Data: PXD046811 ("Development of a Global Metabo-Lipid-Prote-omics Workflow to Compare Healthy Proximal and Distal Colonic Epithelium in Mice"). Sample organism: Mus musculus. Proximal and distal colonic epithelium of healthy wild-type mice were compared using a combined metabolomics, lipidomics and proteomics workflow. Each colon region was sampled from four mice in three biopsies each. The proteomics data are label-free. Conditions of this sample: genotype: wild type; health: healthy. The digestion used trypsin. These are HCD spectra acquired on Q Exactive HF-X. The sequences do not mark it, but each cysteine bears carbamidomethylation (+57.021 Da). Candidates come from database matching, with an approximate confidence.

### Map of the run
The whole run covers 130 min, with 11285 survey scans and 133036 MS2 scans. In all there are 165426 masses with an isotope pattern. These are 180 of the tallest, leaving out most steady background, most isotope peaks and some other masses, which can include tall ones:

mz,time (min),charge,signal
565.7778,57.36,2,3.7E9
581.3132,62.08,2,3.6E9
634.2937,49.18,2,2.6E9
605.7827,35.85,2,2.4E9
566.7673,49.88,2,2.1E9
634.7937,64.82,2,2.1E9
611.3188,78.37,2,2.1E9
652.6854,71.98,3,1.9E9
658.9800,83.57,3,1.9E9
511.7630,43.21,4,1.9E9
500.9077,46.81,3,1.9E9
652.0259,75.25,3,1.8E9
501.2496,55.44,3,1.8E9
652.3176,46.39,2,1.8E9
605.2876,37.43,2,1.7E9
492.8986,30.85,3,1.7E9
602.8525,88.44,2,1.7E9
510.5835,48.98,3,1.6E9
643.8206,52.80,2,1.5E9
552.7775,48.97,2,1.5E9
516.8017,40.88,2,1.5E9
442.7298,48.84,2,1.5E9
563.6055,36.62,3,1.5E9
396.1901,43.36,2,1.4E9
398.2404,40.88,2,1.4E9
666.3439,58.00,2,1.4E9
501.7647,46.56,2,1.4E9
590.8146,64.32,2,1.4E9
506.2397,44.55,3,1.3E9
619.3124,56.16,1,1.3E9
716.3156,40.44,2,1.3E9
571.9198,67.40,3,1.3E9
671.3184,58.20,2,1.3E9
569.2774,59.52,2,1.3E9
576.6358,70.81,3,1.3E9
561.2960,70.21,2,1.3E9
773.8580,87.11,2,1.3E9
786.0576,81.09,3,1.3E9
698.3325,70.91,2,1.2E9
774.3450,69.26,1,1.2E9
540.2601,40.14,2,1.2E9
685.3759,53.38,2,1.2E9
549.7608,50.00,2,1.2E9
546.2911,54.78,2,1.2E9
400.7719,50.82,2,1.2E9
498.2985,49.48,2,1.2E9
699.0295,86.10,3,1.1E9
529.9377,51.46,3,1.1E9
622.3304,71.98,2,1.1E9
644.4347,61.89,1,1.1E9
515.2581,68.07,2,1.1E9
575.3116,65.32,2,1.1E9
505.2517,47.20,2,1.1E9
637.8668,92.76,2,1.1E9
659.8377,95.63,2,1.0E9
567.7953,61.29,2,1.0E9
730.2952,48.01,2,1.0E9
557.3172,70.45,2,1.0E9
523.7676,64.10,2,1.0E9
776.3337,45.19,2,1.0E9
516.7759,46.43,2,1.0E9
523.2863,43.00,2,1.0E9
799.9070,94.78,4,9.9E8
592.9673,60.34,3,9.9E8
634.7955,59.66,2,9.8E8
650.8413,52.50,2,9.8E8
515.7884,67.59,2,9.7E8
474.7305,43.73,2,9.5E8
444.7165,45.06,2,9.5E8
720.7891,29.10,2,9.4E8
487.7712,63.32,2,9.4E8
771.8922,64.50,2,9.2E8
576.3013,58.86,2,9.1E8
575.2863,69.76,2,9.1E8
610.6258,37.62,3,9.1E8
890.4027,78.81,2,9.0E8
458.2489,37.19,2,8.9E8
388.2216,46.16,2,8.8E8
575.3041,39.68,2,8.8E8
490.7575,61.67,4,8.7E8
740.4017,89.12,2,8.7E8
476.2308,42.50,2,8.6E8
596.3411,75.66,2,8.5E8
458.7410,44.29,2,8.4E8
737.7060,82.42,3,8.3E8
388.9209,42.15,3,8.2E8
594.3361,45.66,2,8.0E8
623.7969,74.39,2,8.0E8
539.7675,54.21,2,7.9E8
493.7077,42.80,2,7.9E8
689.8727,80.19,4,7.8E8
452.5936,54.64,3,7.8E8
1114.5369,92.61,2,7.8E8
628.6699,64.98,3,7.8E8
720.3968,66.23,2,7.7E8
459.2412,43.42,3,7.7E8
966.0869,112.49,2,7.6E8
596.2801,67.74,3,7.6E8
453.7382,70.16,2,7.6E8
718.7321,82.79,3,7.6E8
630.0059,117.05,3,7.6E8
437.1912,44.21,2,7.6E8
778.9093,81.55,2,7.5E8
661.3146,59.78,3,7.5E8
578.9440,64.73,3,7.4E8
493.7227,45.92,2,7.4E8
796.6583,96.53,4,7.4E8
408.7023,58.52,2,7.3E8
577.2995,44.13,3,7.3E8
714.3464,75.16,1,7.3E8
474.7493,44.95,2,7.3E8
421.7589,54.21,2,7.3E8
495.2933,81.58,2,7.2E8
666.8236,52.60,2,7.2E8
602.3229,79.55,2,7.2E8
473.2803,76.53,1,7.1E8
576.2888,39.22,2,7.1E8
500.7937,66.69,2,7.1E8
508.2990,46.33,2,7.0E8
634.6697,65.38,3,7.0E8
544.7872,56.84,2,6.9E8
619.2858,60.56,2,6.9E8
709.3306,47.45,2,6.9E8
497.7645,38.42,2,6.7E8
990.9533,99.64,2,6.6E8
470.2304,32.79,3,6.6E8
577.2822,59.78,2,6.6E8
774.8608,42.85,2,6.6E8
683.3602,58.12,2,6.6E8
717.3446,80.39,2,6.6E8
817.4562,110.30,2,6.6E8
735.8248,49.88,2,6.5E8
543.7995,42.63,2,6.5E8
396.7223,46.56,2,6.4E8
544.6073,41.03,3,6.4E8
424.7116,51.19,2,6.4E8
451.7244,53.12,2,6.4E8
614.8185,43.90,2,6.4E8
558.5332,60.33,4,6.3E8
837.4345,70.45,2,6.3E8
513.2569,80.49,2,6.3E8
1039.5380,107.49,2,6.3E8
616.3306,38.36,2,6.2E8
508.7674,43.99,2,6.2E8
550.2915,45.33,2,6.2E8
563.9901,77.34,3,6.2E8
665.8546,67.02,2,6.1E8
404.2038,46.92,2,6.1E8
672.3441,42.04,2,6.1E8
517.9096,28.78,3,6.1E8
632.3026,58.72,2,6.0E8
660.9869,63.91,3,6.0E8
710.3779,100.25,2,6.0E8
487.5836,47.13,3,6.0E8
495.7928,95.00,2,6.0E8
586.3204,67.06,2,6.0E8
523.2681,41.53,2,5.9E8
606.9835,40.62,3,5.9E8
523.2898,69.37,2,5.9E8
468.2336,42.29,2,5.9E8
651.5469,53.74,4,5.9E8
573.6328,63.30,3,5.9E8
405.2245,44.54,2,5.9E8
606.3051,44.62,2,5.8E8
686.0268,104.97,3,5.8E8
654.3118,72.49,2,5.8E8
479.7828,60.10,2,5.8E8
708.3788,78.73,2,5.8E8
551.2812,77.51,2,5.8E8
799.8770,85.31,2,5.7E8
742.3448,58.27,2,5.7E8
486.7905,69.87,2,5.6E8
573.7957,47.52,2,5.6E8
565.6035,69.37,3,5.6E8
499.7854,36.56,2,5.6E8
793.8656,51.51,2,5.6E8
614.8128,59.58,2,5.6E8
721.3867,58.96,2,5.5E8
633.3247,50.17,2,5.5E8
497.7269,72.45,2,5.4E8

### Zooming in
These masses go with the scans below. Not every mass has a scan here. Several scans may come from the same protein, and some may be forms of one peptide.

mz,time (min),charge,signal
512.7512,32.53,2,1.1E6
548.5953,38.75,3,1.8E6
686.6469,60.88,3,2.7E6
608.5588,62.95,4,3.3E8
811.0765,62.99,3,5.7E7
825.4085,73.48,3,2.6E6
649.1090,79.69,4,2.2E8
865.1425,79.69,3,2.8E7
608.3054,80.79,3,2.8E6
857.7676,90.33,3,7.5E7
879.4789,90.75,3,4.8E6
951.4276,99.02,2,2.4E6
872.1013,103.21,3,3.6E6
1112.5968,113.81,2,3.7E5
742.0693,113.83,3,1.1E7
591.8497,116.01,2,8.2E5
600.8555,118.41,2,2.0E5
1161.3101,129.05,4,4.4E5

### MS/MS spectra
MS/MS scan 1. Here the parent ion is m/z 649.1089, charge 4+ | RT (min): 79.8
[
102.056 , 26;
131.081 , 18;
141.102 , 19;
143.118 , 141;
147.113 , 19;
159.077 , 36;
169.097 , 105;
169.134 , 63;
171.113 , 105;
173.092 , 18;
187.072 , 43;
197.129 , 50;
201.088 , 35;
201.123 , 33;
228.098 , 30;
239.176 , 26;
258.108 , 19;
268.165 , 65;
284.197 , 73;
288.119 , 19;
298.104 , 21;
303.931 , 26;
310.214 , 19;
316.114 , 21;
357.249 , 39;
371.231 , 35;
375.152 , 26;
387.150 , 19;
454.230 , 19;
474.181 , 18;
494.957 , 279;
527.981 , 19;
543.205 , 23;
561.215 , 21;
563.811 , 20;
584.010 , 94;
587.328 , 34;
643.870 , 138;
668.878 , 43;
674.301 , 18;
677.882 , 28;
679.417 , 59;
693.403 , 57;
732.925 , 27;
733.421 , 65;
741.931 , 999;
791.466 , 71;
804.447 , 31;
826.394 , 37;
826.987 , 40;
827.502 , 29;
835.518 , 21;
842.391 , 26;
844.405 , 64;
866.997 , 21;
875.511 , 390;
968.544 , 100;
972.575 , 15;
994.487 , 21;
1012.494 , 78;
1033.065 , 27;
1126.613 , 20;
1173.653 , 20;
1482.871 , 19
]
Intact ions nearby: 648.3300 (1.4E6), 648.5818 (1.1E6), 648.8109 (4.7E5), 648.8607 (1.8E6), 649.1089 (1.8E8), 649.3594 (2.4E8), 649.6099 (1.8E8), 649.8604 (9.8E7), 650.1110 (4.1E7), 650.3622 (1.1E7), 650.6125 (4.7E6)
Ion assignments:
  741.931 y13++
  875.511 y16++
  494.957 y13+++
  143.118 a2
  643.870 y11++
  171.113 b2
  169.097 int. PA
  968.544 y18++
  584.010 y16+++
  1012.494 b11
  284.197 b3
  791.466 y14++
  268.165 int. PAV
  733.421 y13-NH3++
  844.405 b9
  169.134 int. VP-CO
  679.417 y6
  693.403 y12++
  197.129 int. VP
  187.072 int. EG
  826.987 y15++
  357.249 y3
  826.394 b9-H2O
  159.077 int. SA
  201.088 int. AE
  371.231 b4
  587.328 y10++
  201.123 int. LS
  1033.065 y19++
  732.925 y13-H2O++
  102.056 imm(E)
  375.152 int. SSAE
  866.997 y16-NH3++
  298.104 int. EGE-H2O
  316.114 int. EGE
  835.518 y7
  994.487 b11-H2O
  1173.653 y10
  258.108 int. AEG
  141.102 int. PA-CO
  527.981 y14+++
  387.150 int. AEGE
  147.113 y1
  288.119 int. SAE
  310.214 int. PVL
  131.081 int. SA-CO
  173.092 int. AE-CO
  972.575 y8
Interpretation: GLLSSAEGEPAVPVLSNHRPPQPLK - 0.99

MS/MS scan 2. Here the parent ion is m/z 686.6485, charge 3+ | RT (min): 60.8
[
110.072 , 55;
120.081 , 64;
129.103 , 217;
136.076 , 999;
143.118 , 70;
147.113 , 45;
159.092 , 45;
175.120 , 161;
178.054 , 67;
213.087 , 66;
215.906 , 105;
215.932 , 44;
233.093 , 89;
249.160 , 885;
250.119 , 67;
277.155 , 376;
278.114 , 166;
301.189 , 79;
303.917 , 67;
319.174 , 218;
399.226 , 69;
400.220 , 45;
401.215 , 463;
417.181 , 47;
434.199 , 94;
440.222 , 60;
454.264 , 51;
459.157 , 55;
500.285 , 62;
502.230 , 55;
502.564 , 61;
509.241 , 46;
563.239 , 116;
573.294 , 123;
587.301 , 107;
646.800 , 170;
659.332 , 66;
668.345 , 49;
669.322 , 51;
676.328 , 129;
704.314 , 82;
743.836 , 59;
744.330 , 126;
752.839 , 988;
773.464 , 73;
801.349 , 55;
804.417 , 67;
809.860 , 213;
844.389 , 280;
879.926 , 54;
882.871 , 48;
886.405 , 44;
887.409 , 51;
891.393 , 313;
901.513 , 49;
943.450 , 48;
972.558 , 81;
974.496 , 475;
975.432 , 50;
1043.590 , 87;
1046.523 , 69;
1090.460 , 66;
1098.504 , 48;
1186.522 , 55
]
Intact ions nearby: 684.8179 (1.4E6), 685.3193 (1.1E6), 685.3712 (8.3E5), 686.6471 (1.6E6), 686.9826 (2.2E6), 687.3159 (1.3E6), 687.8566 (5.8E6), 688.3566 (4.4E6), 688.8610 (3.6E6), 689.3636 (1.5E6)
Ion assignments:
  136.076 imm(Y)
  752.839 y13++
  249.160 a2
  277.155 b2
  891.393 y15++
  319.174 y3
  809.860 y14++
  646.800 y11++
  278.114 int. YN
  175.120 y1
  676.328 y6
  744.330 y13-NH3++
  563.239 y5
  434.199 y4
  704.314 y12++
  1046.523 y9
  804.417 y7
  250.119 int. YN-CO
  213.087 int. PD
  440.222 b3
  743.836 y13-H2O++
  459.157 int. PDMD
  801.349 y14-NH3++
  882.871 y15-NH3++
Interpretation: YLYNPDMDNQKLEDSGR - 0.99

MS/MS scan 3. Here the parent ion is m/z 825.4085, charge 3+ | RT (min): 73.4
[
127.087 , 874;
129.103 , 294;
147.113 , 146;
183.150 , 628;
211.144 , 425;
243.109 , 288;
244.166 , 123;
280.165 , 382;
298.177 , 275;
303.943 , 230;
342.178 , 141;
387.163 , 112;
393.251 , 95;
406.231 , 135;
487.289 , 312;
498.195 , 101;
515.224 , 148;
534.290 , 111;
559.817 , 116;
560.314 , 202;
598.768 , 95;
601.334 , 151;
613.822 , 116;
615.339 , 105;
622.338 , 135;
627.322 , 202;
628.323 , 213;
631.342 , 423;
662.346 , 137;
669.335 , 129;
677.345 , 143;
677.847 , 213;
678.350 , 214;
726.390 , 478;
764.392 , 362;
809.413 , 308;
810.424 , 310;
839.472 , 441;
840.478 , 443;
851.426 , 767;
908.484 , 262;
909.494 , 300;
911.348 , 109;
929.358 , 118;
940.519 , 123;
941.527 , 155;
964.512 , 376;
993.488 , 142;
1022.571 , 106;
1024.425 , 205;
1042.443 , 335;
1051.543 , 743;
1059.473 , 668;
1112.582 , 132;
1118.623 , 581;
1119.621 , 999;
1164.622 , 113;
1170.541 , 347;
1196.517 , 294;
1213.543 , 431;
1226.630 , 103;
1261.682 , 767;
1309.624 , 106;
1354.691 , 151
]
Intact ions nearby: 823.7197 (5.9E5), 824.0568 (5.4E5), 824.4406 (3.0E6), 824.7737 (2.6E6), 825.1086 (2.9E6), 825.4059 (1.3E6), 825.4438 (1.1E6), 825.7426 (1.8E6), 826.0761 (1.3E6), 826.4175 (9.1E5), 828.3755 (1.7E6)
Ion assignments:
  851.426 y8
  1261.682 y12
  1051.543 y10
  1213.543 b11
  631.342 y12++
  280.165 int. PLS-H2O
  964.512 y9
  764.392 y7
  1042.443 b10
  487.289 y5
  129.103 y1-H2O
  1196.517 b11-NH3
  298.177 int. PLS
  1024.425 b10-H2O
  601.334 y6
  147.113 y1
  622.338 y12-H2O++
  929.358 b9
  1164.622 y11
  911.348 b9-H2O
  598.768 b11-NH3++
Interpretation: TSEANHDSSLK[+43.0058]PLSISYNPATAK - 0.90

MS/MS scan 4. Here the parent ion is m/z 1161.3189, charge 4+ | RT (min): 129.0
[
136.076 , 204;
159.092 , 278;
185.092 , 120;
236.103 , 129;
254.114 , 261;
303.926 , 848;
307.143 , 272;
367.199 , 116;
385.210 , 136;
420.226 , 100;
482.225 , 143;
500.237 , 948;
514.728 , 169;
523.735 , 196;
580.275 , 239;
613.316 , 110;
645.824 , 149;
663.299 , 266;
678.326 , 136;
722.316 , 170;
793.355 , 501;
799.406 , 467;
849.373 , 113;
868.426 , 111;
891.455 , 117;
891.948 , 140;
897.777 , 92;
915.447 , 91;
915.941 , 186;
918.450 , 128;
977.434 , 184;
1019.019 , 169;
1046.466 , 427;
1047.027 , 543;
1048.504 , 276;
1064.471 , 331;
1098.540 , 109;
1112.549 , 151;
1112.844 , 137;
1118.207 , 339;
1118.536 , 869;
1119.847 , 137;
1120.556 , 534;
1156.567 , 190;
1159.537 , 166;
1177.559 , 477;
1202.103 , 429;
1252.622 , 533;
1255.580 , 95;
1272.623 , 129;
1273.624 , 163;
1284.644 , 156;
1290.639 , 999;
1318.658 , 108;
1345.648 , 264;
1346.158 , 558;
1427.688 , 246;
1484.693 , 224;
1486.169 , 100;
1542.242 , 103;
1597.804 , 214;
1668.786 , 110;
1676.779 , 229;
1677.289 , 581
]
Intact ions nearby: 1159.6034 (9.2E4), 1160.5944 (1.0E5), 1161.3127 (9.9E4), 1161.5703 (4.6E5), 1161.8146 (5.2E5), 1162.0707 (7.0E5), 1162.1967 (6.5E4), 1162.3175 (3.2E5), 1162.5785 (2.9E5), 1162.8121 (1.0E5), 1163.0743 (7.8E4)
Ion assignments:
  1290.639 b12
  500.237 int. PSSLD
  1118.536 y28+++ isotope
  1677.289 y28++ isotope
  1346.158 y22++ isotope
  1047.027 y18++
  1120.556 y19++
  1252.622 y21++
  793.355 b7
  1177.559 b11
  799.406 y13++
  1202.103 y20++
  1046.466 b10-H2O
  1118.207 y28+++
  1064.471 b10
  159.092 imm(W)
  307.143 y2
  663.299 int. PSSLDY
  1345.648 y22++
  1676.779 y28++
  1484.693 y24++
  1597.804 y13
  136.076 imm(Y)
  977.434 b9
  722.316 int. PFTNFD
  1159.537 b11-H2O
  1273.624 b12-NH3
  678.326 b6
  385.210 int. PSSL
  1272.623 b12-H2O
  918.450 y15++
  185.092 int. PS
  420.226 y3
Interpretation: APFTNFDPSSLLPSSLDYWTYFGSLTHPPLHESVTW[+31.9898]VICK - 0.30

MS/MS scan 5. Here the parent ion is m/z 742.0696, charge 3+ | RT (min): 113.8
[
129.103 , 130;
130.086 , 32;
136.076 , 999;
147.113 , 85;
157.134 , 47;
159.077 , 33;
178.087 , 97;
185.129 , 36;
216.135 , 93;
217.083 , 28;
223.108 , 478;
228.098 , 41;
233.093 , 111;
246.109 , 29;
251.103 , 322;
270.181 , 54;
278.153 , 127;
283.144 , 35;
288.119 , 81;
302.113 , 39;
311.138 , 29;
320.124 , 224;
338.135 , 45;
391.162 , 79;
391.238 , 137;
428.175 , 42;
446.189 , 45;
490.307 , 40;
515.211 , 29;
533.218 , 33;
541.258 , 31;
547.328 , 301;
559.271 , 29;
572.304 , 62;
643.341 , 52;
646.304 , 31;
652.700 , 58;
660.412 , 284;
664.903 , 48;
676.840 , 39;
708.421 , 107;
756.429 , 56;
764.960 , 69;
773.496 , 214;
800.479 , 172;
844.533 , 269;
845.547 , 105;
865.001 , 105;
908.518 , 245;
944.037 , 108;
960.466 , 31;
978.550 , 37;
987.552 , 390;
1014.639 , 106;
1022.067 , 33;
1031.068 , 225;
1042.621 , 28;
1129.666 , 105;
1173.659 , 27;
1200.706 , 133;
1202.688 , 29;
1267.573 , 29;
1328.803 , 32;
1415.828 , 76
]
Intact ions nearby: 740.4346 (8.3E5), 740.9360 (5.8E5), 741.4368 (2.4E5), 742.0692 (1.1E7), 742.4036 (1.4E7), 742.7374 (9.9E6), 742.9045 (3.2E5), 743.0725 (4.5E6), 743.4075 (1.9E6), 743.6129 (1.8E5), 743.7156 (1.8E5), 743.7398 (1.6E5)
Ion assignments:
  136.076 imm(Y)
  223.108 a2
  987.552 y20++
  251.103 b2
  547.328 y5
  660.412 y6
  844.533 y8
  908.518 y18++
  1031.068 y21++
  320.124 b3-H2O
  773.496 y7
  800.479 y16++
  391.238 y3
  1200.706 y12
  129.103 y1-H2O
  278.153 y2
  233.093 b2-H2O
  944.037 y19++
  708.421 y14++
  1014.639 y10
  865.001 y17++
  1129.666 y11
  216.135 int. SK
  147.113 y1
  288.119 int. ASE
  391.162 b4-H2O
  1415.828 y14
  764.960 y15++
  270.181 int. LGV
  664.903 y13++
  157.134 int. AI-CO
  338.135 b3
  228.098 int. SSA-H2O
  490.307 y4
  978.550 y20-H2O++
  185.129 int. AI
  159.077 int. SA
  1022.067 y21-H2O++
  1328.803 y13
  130.086 y1-NH3
  246.109 int. SSA
  1267.573 b13
  217.083 int. SE
Interpretation: YSSASEAISKADGLAILGVLMK - 0.99

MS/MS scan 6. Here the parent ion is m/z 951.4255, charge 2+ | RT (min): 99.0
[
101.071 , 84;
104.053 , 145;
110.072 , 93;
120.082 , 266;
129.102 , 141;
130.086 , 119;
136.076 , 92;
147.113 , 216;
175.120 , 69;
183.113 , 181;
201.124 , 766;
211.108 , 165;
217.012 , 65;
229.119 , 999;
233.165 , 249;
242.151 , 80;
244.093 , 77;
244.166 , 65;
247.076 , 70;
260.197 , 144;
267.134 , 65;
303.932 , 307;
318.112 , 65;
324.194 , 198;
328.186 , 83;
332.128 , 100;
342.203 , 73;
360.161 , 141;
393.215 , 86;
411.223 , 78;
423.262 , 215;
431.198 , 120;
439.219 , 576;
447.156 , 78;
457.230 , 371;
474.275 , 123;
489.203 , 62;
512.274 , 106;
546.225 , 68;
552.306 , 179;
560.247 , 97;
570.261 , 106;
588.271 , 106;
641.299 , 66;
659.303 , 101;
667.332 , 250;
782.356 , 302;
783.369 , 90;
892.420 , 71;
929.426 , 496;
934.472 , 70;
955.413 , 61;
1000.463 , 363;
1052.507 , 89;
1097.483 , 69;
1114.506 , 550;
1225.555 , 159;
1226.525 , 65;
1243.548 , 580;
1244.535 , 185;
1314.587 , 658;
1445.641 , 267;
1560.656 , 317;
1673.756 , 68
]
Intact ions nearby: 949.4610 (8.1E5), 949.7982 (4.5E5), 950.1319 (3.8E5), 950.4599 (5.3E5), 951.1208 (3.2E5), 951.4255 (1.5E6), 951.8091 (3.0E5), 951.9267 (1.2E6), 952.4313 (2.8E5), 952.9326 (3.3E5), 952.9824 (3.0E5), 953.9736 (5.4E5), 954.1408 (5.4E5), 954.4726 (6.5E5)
Ion assignments:
  229.119 b2
  201.124 a2
  1314.587 y11
  1243.548 y10
  439.219 b4-H2O
  1114.506 y9
  929.426 y7
  457.230 b4
  1000.463 y8
  1560.656 y13
  782.356 y6
  120.082 imm(F)
  667.332 y5
  147.113 y1
  423.262 y3
  324.194 b3-H2O
  552.306 y4
  211.108 b2-H2O
  104.053 imm(M)
  260.197 y2
  129.102 y1-H2O
  360.161 int. LDM
  431.198 int. LDMA
  130.086 y1-NH3
  588.271 b5
  570.261 b5-H2O
  659.303 b6
  332.128 int. MAE
  136.076 imm(Y)
  328.186 int. VLD
  447.156 int. DMAE
  244.093 int. EN
  342.203 b3
  247.076 int. DM
  1097.483 y9-NH3
  641.299 b6-H2O
  318.112 int. DMA
  1226.525 y10-NH3
  955.413 b9-H2O
Interpretation: EVLDMAENAFDDEYLK - 0.99

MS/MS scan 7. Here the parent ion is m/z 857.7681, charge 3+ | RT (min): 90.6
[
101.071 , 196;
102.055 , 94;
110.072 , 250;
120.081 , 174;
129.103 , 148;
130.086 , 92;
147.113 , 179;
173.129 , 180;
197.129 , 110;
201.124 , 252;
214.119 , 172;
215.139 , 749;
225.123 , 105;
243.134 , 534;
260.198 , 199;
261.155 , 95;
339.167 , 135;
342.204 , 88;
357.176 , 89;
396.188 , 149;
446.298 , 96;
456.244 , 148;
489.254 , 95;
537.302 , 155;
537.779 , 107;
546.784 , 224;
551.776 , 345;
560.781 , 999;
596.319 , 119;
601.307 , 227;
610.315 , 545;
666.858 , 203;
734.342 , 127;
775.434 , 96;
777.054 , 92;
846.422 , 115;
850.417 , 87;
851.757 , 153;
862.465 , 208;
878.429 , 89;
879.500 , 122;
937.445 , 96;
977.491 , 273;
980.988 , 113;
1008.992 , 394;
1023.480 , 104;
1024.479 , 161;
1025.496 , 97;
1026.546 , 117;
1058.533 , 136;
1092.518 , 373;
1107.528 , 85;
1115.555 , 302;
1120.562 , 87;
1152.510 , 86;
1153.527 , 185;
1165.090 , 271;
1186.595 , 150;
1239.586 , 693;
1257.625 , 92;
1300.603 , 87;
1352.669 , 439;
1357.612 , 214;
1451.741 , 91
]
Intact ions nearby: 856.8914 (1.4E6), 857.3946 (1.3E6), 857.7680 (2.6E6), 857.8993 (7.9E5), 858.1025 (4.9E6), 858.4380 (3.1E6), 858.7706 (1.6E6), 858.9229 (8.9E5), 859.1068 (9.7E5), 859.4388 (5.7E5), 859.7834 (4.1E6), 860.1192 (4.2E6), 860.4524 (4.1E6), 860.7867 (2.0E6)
Ion assignments:
  560.781 b10++
  215.139 a2
  1239.586 y11
  610.315 b11++
  243.134 b2
  1352.669 y12
  1008.992 y18++
  1092.518 y10
  551.776 b10-H2O++
  1115.555 y20++
  977.491 y9
  1165.090 y21++
  110.072 imm(H)
  601.307 b11-H2O++
  862.465 y8
  666.858 b12++
  260.198 y2
  101.071 imm(Q)
  147.113 y1
  120.081 imm(F)
  214.119 int. VN
  537.302 b5-H2O
  851.757 p-H2O+++
  129.103 y1-H2O
  456.244 b4
  1058.533 y19++
  846.422 b15-H2O++
  225.123 b2-H2O
  775.434 y7
  446.298 y4
  489.254 y9++
  102.055 a1
  777.054 y21+++
  130.086 y1-NH3
  1451.741 y13
  342.204 b3
  1120.562 b10
Interpretation: EIVNVGHSFHVIFDDSSNQSVLK - 0.99

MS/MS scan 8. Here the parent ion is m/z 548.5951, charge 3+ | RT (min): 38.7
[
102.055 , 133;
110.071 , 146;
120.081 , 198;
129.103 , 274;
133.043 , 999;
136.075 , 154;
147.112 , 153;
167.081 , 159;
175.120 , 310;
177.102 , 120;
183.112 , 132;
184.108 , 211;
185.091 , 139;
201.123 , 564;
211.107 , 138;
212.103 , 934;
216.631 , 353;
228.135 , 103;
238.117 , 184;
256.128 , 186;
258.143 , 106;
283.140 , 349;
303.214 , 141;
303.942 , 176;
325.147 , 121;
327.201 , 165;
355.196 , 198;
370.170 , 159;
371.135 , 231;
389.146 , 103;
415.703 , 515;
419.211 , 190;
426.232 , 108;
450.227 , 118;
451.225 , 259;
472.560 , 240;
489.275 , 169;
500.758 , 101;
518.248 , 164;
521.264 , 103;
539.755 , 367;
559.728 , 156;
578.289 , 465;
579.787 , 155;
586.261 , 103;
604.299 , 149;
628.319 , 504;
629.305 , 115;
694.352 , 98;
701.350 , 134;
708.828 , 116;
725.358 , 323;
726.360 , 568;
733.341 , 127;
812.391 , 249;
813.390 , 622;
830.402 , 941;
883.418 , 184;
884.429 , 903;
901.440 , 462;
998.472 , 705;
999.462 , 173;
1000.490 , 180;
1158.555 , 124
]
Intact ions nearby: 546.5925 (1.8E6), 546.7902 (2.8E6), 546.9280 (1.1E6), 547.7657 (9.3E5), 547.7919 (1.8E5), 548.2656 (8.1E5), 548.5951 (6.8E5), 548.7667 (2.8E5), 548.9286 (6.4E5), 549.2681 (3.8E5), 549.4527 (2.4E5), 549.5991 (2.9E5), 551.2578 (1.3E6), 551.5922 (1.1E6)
Ion assignments:
  133.043 imm(C(cam))
  830.402 y7
  201.123 a2
  415.703 y7++
  628.319 y12++
  901.440 y8
  216.631 y3++
  175.120 y1
  451.225 y8++
  812.391 y7-H2O
  472.560 y13+++
  371.135 b3-H2O
  355.196 int. PSAV
  419.211 y12+++
  256.128 int. PSA
  883.418 y8-H2O
  238.117 int. PSA-H2O
  1000.490 y9
  489.275 y4
  579.787 y11++
  604.299 y5
  303.214 y2
  211.107 b2-H2O
  102.055 a1
  733.341 y6
  1158.555 y11
  426.232 int. PSAVA
  258.143 int. SAV
  389.146 b3
  500.758 y9++
Interpretation: EVCPSAVAPEDGEKR - 0.99

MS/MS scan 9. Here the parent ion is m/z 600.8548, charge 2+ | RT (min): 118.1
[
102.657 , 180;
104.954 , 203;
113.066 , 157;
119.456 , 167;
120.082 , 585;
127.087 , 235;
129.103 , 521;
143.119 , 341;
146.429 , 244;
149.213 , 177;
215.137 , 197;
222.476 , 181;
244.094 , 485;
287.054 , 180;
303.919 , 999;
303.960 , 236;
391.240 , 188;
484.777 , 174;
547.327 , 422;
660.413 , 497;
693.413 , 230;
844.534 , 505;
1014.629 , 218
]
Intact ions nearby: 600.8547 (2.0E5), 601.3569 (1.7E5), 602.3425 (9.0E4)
Against scan 5, the neutral mass is about 1023.49 Da lighter. Recurring here: that scan's y3, y5, y6, y8 and y10.
Ion assignments:
  129.103 y1-H2O
  844.534 y8
  660.413 y6
  244.094 b3
  547.327 y5
  1014.629 y10
  391.240 y3
Interpretation: ADGLAILGVLMK - 0.99

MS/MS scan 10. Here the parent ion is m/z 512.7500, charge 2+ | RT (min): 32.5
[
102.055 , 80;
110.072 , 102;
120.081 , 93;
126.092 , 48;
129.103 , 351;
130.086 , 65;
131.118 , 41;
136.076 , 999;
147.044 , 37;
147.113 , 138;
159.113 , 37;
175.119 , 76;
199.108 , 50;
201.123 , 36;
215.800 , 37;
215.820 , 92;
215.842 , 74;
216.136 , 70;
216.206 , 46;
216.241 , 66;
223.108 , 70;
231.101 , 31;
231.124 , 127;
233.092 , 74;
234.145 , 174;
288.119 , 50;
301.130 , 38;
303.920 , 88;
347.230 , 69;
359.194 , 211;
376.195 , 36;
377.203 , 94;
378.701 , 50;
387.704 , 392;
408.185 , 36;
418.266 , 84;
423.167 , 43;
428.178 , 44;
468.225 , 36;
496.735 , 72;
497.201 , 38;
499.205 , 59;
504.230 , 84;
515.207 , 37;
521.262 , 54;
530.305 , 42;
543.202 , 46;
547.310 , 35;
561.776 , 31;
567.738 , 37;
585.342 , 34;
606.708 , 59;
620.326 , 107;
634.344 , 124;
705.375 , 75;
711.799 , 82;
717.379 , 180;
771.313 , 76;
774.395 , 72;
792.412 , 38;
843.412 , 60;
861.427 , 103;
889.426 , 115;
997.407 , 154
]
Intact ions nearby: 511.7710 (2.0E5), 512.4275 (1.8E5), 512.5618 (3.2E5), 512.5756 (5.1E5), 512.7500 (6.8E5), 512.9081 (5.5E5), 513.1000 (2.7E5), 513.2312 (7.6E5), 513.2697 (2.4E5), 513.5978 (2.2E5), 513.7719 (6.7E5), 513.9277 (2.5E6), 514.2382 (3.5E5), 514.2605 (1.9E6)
Ion assignments:
  136.076 imm(Y)
  387.704 y8-H2O++
  129.103 y1-H2O
  234.145 y2
  147.113 y1
  634.344 y6
  861.427 y9
  418.266 y4
  102.055 imm(E)
  705.375 y7
  233.092 b2
  774.395 y8-H2O
  216.136 y2-H2O
  347.230 y3
  130.086 y1-NH3
  843.412 y9-H2O
  288.119 int. ASE
  792.412 y8
  201.123 int. IS
  547.310 y5
Interpretation: YS[-18.0106]SASEAISK - 0.75; or YSS[-18.0106]ASEAISK - 0.15

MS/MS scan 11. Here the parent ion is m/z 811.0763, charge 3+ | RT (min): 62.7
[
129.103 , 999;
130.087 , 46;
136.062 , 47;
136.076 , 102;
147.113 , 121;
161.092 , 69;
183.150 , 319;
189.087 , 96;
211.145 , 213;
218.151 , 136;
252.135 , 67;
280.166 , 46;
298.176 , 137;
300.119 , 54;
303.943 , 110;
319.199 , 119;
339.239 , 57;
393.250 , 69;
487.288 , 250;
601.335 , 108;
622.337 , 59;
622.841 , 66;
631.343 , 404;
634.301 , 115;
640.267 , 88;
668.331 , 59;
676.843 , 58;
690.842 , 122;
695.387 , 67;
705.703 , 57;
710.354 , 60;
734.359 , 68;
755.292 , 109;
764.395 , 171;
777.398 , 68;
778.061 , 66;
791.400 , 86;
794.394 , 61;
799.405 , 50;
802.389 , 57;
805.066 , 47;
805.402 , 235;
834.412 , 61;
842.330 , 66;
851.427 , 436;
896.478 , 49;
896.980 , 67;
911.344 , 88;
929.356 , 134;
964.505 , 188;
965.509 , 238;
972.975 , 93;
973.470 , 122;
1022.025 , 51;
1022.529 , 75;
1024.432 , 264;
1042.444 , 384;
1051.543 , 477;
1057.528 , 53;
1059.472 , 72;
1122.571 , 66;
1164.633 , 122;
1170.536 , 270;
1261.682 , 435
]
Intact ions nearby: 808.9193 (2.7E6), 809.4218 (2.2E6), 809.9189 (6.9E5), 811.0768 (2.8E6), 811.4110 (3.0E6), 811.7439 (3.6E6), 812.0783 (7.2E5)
Against scan 3, this peptide measures about 43.00 Da lighter. Recurring here: that scan's y6, y7, y8, y9, y10, y11, y12 and y12++. Moved by the same mass: that scan's b11 to 1170.536.
Ion assignments:
  129.103 y1-H2O
  1051.543 y10
  851.427 y8
  1261.682 y12
  631.343 y12++
  1042.444 b10
  183.150 int. PL-CO
  1170.536 b11
  1024.432 b10-H2O
  487.288 y5
  805.402 p-NH3+++
  211.145 int. PL
  964.505 y9
  764.395 y7
  298.176 int. PLS
  218.151 y2
  929.356 b9
  690.842 b13++
  973.470 b18++ isotope
  1164.633 y11
  147.113 y1
  319.199 y3
  634.301 b12++
  755.292 b7
  601.335 y6
  136.076 imm(Y)
  189.087 b2
  972.975 b18++
  640.267 b6
  911.344 b9-H2O
  1022.529 y19++ isotope
  161.092 a2
  734.359 b14++
  777.398 y22+++
  695.387 y13++
  896.980 y17++ isotope
  622.841 y12-NH3++
  842.330 b8
  834.412 b16++
  622.337 y12-H2O++
  339.239 int. LKP
  300.119 b3-H2O
  1022.025 y19++
  896.478 y17++
  805.066 p-H2O+++
  280.166 int. PLS-H2O
  130.087 y1-NH3
Interpretation: TSEANHDSSLKPLSISYNPATAK - 0.99

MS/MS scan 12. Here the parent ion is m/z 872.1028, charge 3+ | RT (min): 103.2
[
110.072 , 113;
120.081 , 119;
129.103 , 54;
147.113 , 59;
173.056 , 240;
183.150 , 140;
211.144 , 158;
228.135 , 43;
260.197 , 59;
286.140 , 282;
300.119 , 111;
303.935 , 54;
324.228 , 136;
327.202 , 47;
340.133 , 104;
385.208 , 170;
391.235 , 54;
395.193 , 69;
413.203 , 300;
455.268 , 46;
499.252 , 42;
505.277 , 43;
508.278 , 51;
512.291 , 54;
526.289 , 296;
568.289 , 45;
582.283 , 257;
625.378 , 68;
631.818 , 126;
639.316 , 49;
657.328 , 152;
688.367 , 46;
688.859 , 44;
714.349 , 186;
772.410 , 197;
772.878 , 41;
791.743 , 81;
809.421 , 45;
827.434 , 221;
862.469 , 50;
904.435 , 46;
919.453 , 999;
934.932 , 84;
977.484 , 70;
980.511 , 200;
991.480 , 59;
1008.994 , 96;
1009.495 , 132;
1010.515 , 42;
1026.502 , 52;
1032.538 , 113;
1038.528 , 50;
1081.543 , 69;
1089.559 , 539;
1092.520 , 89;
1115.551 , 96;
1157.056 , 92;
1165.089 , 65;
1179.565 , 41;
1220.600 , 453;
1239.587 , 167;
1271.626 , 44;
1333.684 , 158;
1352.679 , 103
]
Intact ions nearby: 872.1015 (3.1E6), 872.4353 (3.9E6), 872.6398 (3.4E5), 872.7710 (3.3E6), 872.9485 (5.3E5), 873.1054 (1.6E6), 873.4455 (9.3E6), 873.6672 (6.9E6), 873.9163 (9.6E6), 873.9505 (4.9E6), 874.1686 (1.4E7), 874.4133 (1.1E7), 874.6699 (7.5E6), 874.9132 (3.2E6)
Relative to scan 7, the neutral mass is about 43.00 Da heavier. The peaks in common include scan 7's y8, y9, y10, y11, y12, y18++, y20++ and y21++. Moved by the same mass, divided by the ion's charge: that scan's b2 to 286.140, b3 to 385.208, b4 to 499.252, b10++ to 582.283, b11++ to 631.818.
Ion assignments:
  286.140 b2
  582.283 b10++
  173.056 b1
  385.208 b3
  1239.587 y11
  1009.495 y18++ isotope
  631.818 b11++
  120.081 imm(F)
  110.072 imm(H)
  1352.679 y12
  1008.994 y18++
  1115.551 y20++
  1092.520 y10
  977.484 y9
  1165.089 y21++
  260.197 y2
  147.113 y1
  129.103 y1-H2O
  1026.502 b9
  862.469 y8
  327.202 int. IVN
  688.367 b12++
  499.252 b4
Interpretation: [+43.0058]-EIVNVGHSFHVIFDDSSNQSVLK - 0.90

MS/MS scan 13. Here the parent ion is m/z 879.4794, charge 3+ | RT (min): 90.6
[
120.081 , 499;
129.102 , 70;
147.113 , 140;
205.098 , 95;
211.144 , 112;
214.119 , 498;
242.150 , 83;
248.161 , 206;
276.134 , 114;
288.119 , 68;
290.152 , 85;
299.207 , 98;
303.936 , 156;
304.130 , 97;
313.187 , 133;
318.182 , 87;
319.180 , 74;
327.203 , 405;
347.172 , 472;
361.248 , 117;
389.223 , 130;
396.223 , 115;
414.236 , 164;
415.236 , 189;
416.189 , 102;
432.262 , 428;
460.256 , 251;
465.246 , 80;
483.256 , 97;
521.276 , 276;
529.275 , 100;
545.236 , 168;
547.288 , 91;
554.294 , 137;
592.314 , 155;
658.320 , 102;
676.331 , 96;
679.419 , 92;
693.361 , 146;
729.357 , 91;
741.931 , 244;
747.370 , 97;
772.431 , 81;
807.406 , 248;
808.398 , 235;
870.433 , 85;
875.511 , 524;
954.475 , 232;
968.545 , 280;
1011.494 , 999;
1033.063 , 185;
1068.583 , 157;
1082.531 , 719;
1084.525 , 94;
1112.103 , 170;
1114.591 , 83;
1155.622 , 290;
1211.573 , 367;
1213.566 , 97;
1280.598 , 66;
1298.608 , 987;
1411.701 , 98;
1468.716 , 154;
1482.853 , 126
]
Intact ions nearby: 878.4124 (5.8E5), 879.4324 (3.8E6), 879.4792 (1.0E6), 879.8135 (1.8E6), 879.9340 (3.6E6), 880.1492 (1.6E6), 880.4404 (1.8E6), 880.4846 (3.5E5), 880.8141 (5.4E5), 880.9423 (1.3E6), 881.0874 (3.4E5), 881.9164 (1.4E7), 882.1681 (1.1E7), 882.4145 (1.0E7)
Ion assignments:
  875.511 y16++
  214.119 b2
  327.203 b3
  1155.622 y22++
  968.545 y18++
  741.931 y13++
  1033.063 y19++
  1112.103 y21++
  414.236 b4
  1068.583 y20++
  147.113 y1
  554.294 b6-H2O
  1482.853 y13
  396.223 b4-H2O
  299.207 a3
  483.256 b5-H2O
  679.419 y6
  129.102 y1-H2O
  288.119 int. SAE
Interpretation: [+43.0058]-GLLSSAEGEPAVPVLSNHRPPQPLK - 0.35

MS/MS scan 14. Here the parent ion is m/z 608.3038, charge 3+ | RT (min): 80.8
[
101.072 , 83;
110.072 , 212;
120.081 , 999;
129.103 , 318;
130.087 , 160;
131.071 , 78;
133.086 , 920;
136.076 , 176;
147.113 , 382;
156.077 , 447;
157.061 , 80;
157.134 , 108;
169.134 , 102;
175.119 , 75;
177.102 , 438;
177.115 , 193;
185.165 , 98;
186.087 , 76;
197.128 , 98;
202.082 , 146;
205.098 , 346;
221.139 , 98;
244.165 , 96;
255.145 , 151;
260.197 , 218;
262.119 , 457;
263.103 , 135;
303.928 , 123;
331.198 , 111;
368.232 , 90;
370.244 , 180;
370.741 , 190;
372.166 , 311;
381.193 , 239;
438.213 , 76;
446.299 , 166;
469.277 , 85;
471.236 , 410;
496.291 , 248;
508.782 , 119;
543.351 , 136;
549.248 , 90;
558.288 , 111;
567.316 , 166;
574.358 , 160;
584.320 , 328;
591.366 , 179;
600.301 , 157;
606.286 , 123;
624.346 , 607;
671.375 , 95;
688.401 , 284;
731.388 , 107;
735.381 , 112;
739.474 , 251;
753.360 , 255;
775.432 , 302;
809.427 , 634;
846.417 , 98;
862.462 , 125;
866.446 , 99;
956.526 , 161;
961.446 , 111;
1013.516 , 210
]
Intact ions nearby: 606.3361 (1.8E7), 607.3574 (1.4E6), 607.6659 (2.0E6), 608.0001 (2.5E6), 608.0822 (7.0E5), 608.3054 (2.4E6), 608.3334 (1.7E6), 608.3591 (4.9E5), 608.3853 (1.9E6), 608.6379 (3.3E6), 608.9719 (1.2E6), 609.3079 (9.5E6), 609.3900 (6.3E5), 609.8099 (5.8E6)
Compared with scan 7, the neutral mass is about 748.39 Da lighter. The peaks in common include that scan's y1, y2, y4, y7 and y8. Moved by the same mass: that scan's b10 to 372.166 (b3 here).
Ion assignments:
  120.081 imm(F)
  471.236 b4
  147.113 y1
  584.320 b5
  129.103 y1-H2O
  372.166 b3
  775.432 y7
  688.401 y6
  260.197 y2
  110.072 imm(H)
  446.299 y4
  130.087 y1-NH3
  574.358 y5
  862.462 y8
  961.446 b8
  731.388 b6
  846.417 b7
  671.375 y6-NH3
  101.072 imm(Q)
Interpretation: SFHVIFDDSSNQSVLK - 0.99

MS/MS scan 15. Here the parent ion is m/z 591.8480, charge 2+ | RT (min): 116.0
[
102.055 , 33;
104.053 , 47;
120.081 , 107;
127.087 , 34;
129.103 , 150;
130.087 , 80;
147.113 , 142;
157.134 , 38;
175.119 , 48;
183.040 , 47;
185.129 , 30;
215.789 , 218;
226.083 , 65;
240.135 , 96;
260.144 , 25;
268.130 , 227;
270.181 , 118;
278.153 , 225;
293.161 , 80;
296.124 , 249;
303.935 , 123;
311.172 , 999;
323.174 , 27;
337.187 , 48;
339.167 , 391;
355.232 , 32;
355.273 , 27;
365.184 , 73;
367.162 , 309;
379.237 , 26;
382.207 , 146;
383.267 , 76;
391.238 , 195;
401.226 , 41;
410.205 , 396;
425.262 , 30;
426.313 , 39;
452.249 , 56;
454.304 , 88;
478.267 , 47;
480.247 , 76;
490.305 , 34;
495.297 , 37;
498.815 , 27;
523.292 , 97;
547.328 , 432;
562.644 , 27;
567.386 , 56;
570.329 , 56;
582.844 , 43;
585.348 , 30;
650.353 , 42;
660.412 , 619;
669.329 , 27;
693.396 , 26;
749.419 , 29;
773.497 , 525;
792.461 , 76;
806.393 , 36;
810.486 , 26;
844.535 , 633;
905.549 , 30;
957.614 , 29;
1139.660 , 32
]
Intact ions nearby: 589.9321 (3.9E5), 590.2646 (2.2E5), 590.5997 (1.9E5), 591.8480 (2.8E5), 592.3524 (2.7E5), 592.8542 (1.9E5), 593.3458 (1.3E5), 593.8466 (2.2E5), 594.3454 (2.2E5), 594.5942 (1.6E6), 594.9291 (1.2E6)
Relative to scan 9, the neutral mass is about 18.01 Da lighter. The peaks in common include scan 9's y3, y5, y6 and y8. Shifted by that mass: that scan's b3 to 226.083.
Ion assignments:
  311.172 a4
  844.535 y8
  660.412 y6
  773.497 y7
  547.328 y5
  410.205 b5
  339.167 b4
  268.130 int. D[-18.0106]GL
  278.153 y2
  391.238 y3
  129.103 y1-H2O
  382.207 a5
  147.113 y1
  270.181 int. LGV
  523.292 b6
  130.087 y1-NH3
  792.461 b9
  383.267 int. ILGV
  226.083 b3
  104.053 imm(M)
  582.844 p-H2O++
  157.134 int. LA-CO
  495.297 a6
  490.305 y4
  355.232 int. GLAI
  905.549 b10
  185.129 int. LA
  957.614 y9
  693.396 b8
  260.144 y2-H2O
Interpretation: AD[-18.0106]GLAILGVLMK - 0.85

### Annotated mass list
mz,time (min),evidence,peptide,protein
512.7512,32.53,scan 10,YS[-18.0106]SASEAISK (site uncertain),Ca1
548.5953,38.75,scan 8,EVCPSAVAPEDGEKR,Atg5
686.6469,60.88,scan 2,YLYNPDMDNQKLEDSGR,Art3
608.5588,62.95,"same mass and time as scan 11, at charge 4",TSEANHDSSLKPLSISYNPATAK,Ca1
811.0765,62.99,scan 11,TSEANHDSSLKPLSISYNPATAK,Ca1
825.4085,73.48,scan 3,TSEANHDSSLK[+43.0058]PLSISYNPATAK,Ca1
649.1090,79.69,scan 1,GLLSSAEGEPAVPVLSNHRPPQPLK,Ca1
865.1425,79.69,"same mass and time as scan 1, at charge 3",GLLSSAEGEPAVPVLSNHRPPQPLK,Ca1
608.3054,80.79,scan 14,SFHVIFDDSSNQSVLK,Ca1
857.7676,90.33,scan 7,EIVNVGHSFHVIFDDSSNQSVLK,Ca1
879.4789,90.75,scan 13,[+43.0058]-GLLSSAEGEPAVPVLSNHRPPQPLK (only a guess),"Ca1, if the peptide is right"
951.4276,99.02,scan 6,EVLDMAENAFDDEYLK,Art3
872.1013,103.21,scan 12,[+43.0058]-EIVNVGHSFHVIFDDSSNQSVLK,Ca1
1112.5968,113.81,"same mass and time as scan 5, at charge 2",YSSASEAISKADGLAILGVLMK,Ca1
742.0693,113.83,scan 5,YSSASEAISKADGLAILGVLMK,Ca1
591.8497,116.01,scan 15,AD[-18.0106]GLAILGVLMK,Ca1
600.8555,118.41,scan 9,ADGLAILGVLMK,Ca1
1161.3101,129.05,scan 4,APFTNFDPSSLLPSSLDYWTYFGSLTHPPLHESVTW[+31.9898]VICK (only a guess),"Ca1, if the peptide is right"

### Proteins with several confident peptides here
- Scans 1, 3, 5, 7, 9, 10, 11, 12, 14 and 15: 7 peptides of Carbonic anhydrase 1 (Ca1, P13634). These scans cover residues 36-81, 129-150 and 229-253 of its 261 residues. Scans 4 and 13 may belong here too.
- Scans 2 and 6: 2 peptides of Ecto-ADP-ribosyltransferase 3 (Art3, Q8R2G4). These scans cover residues 27-42 and 277-293 of its 371 residues.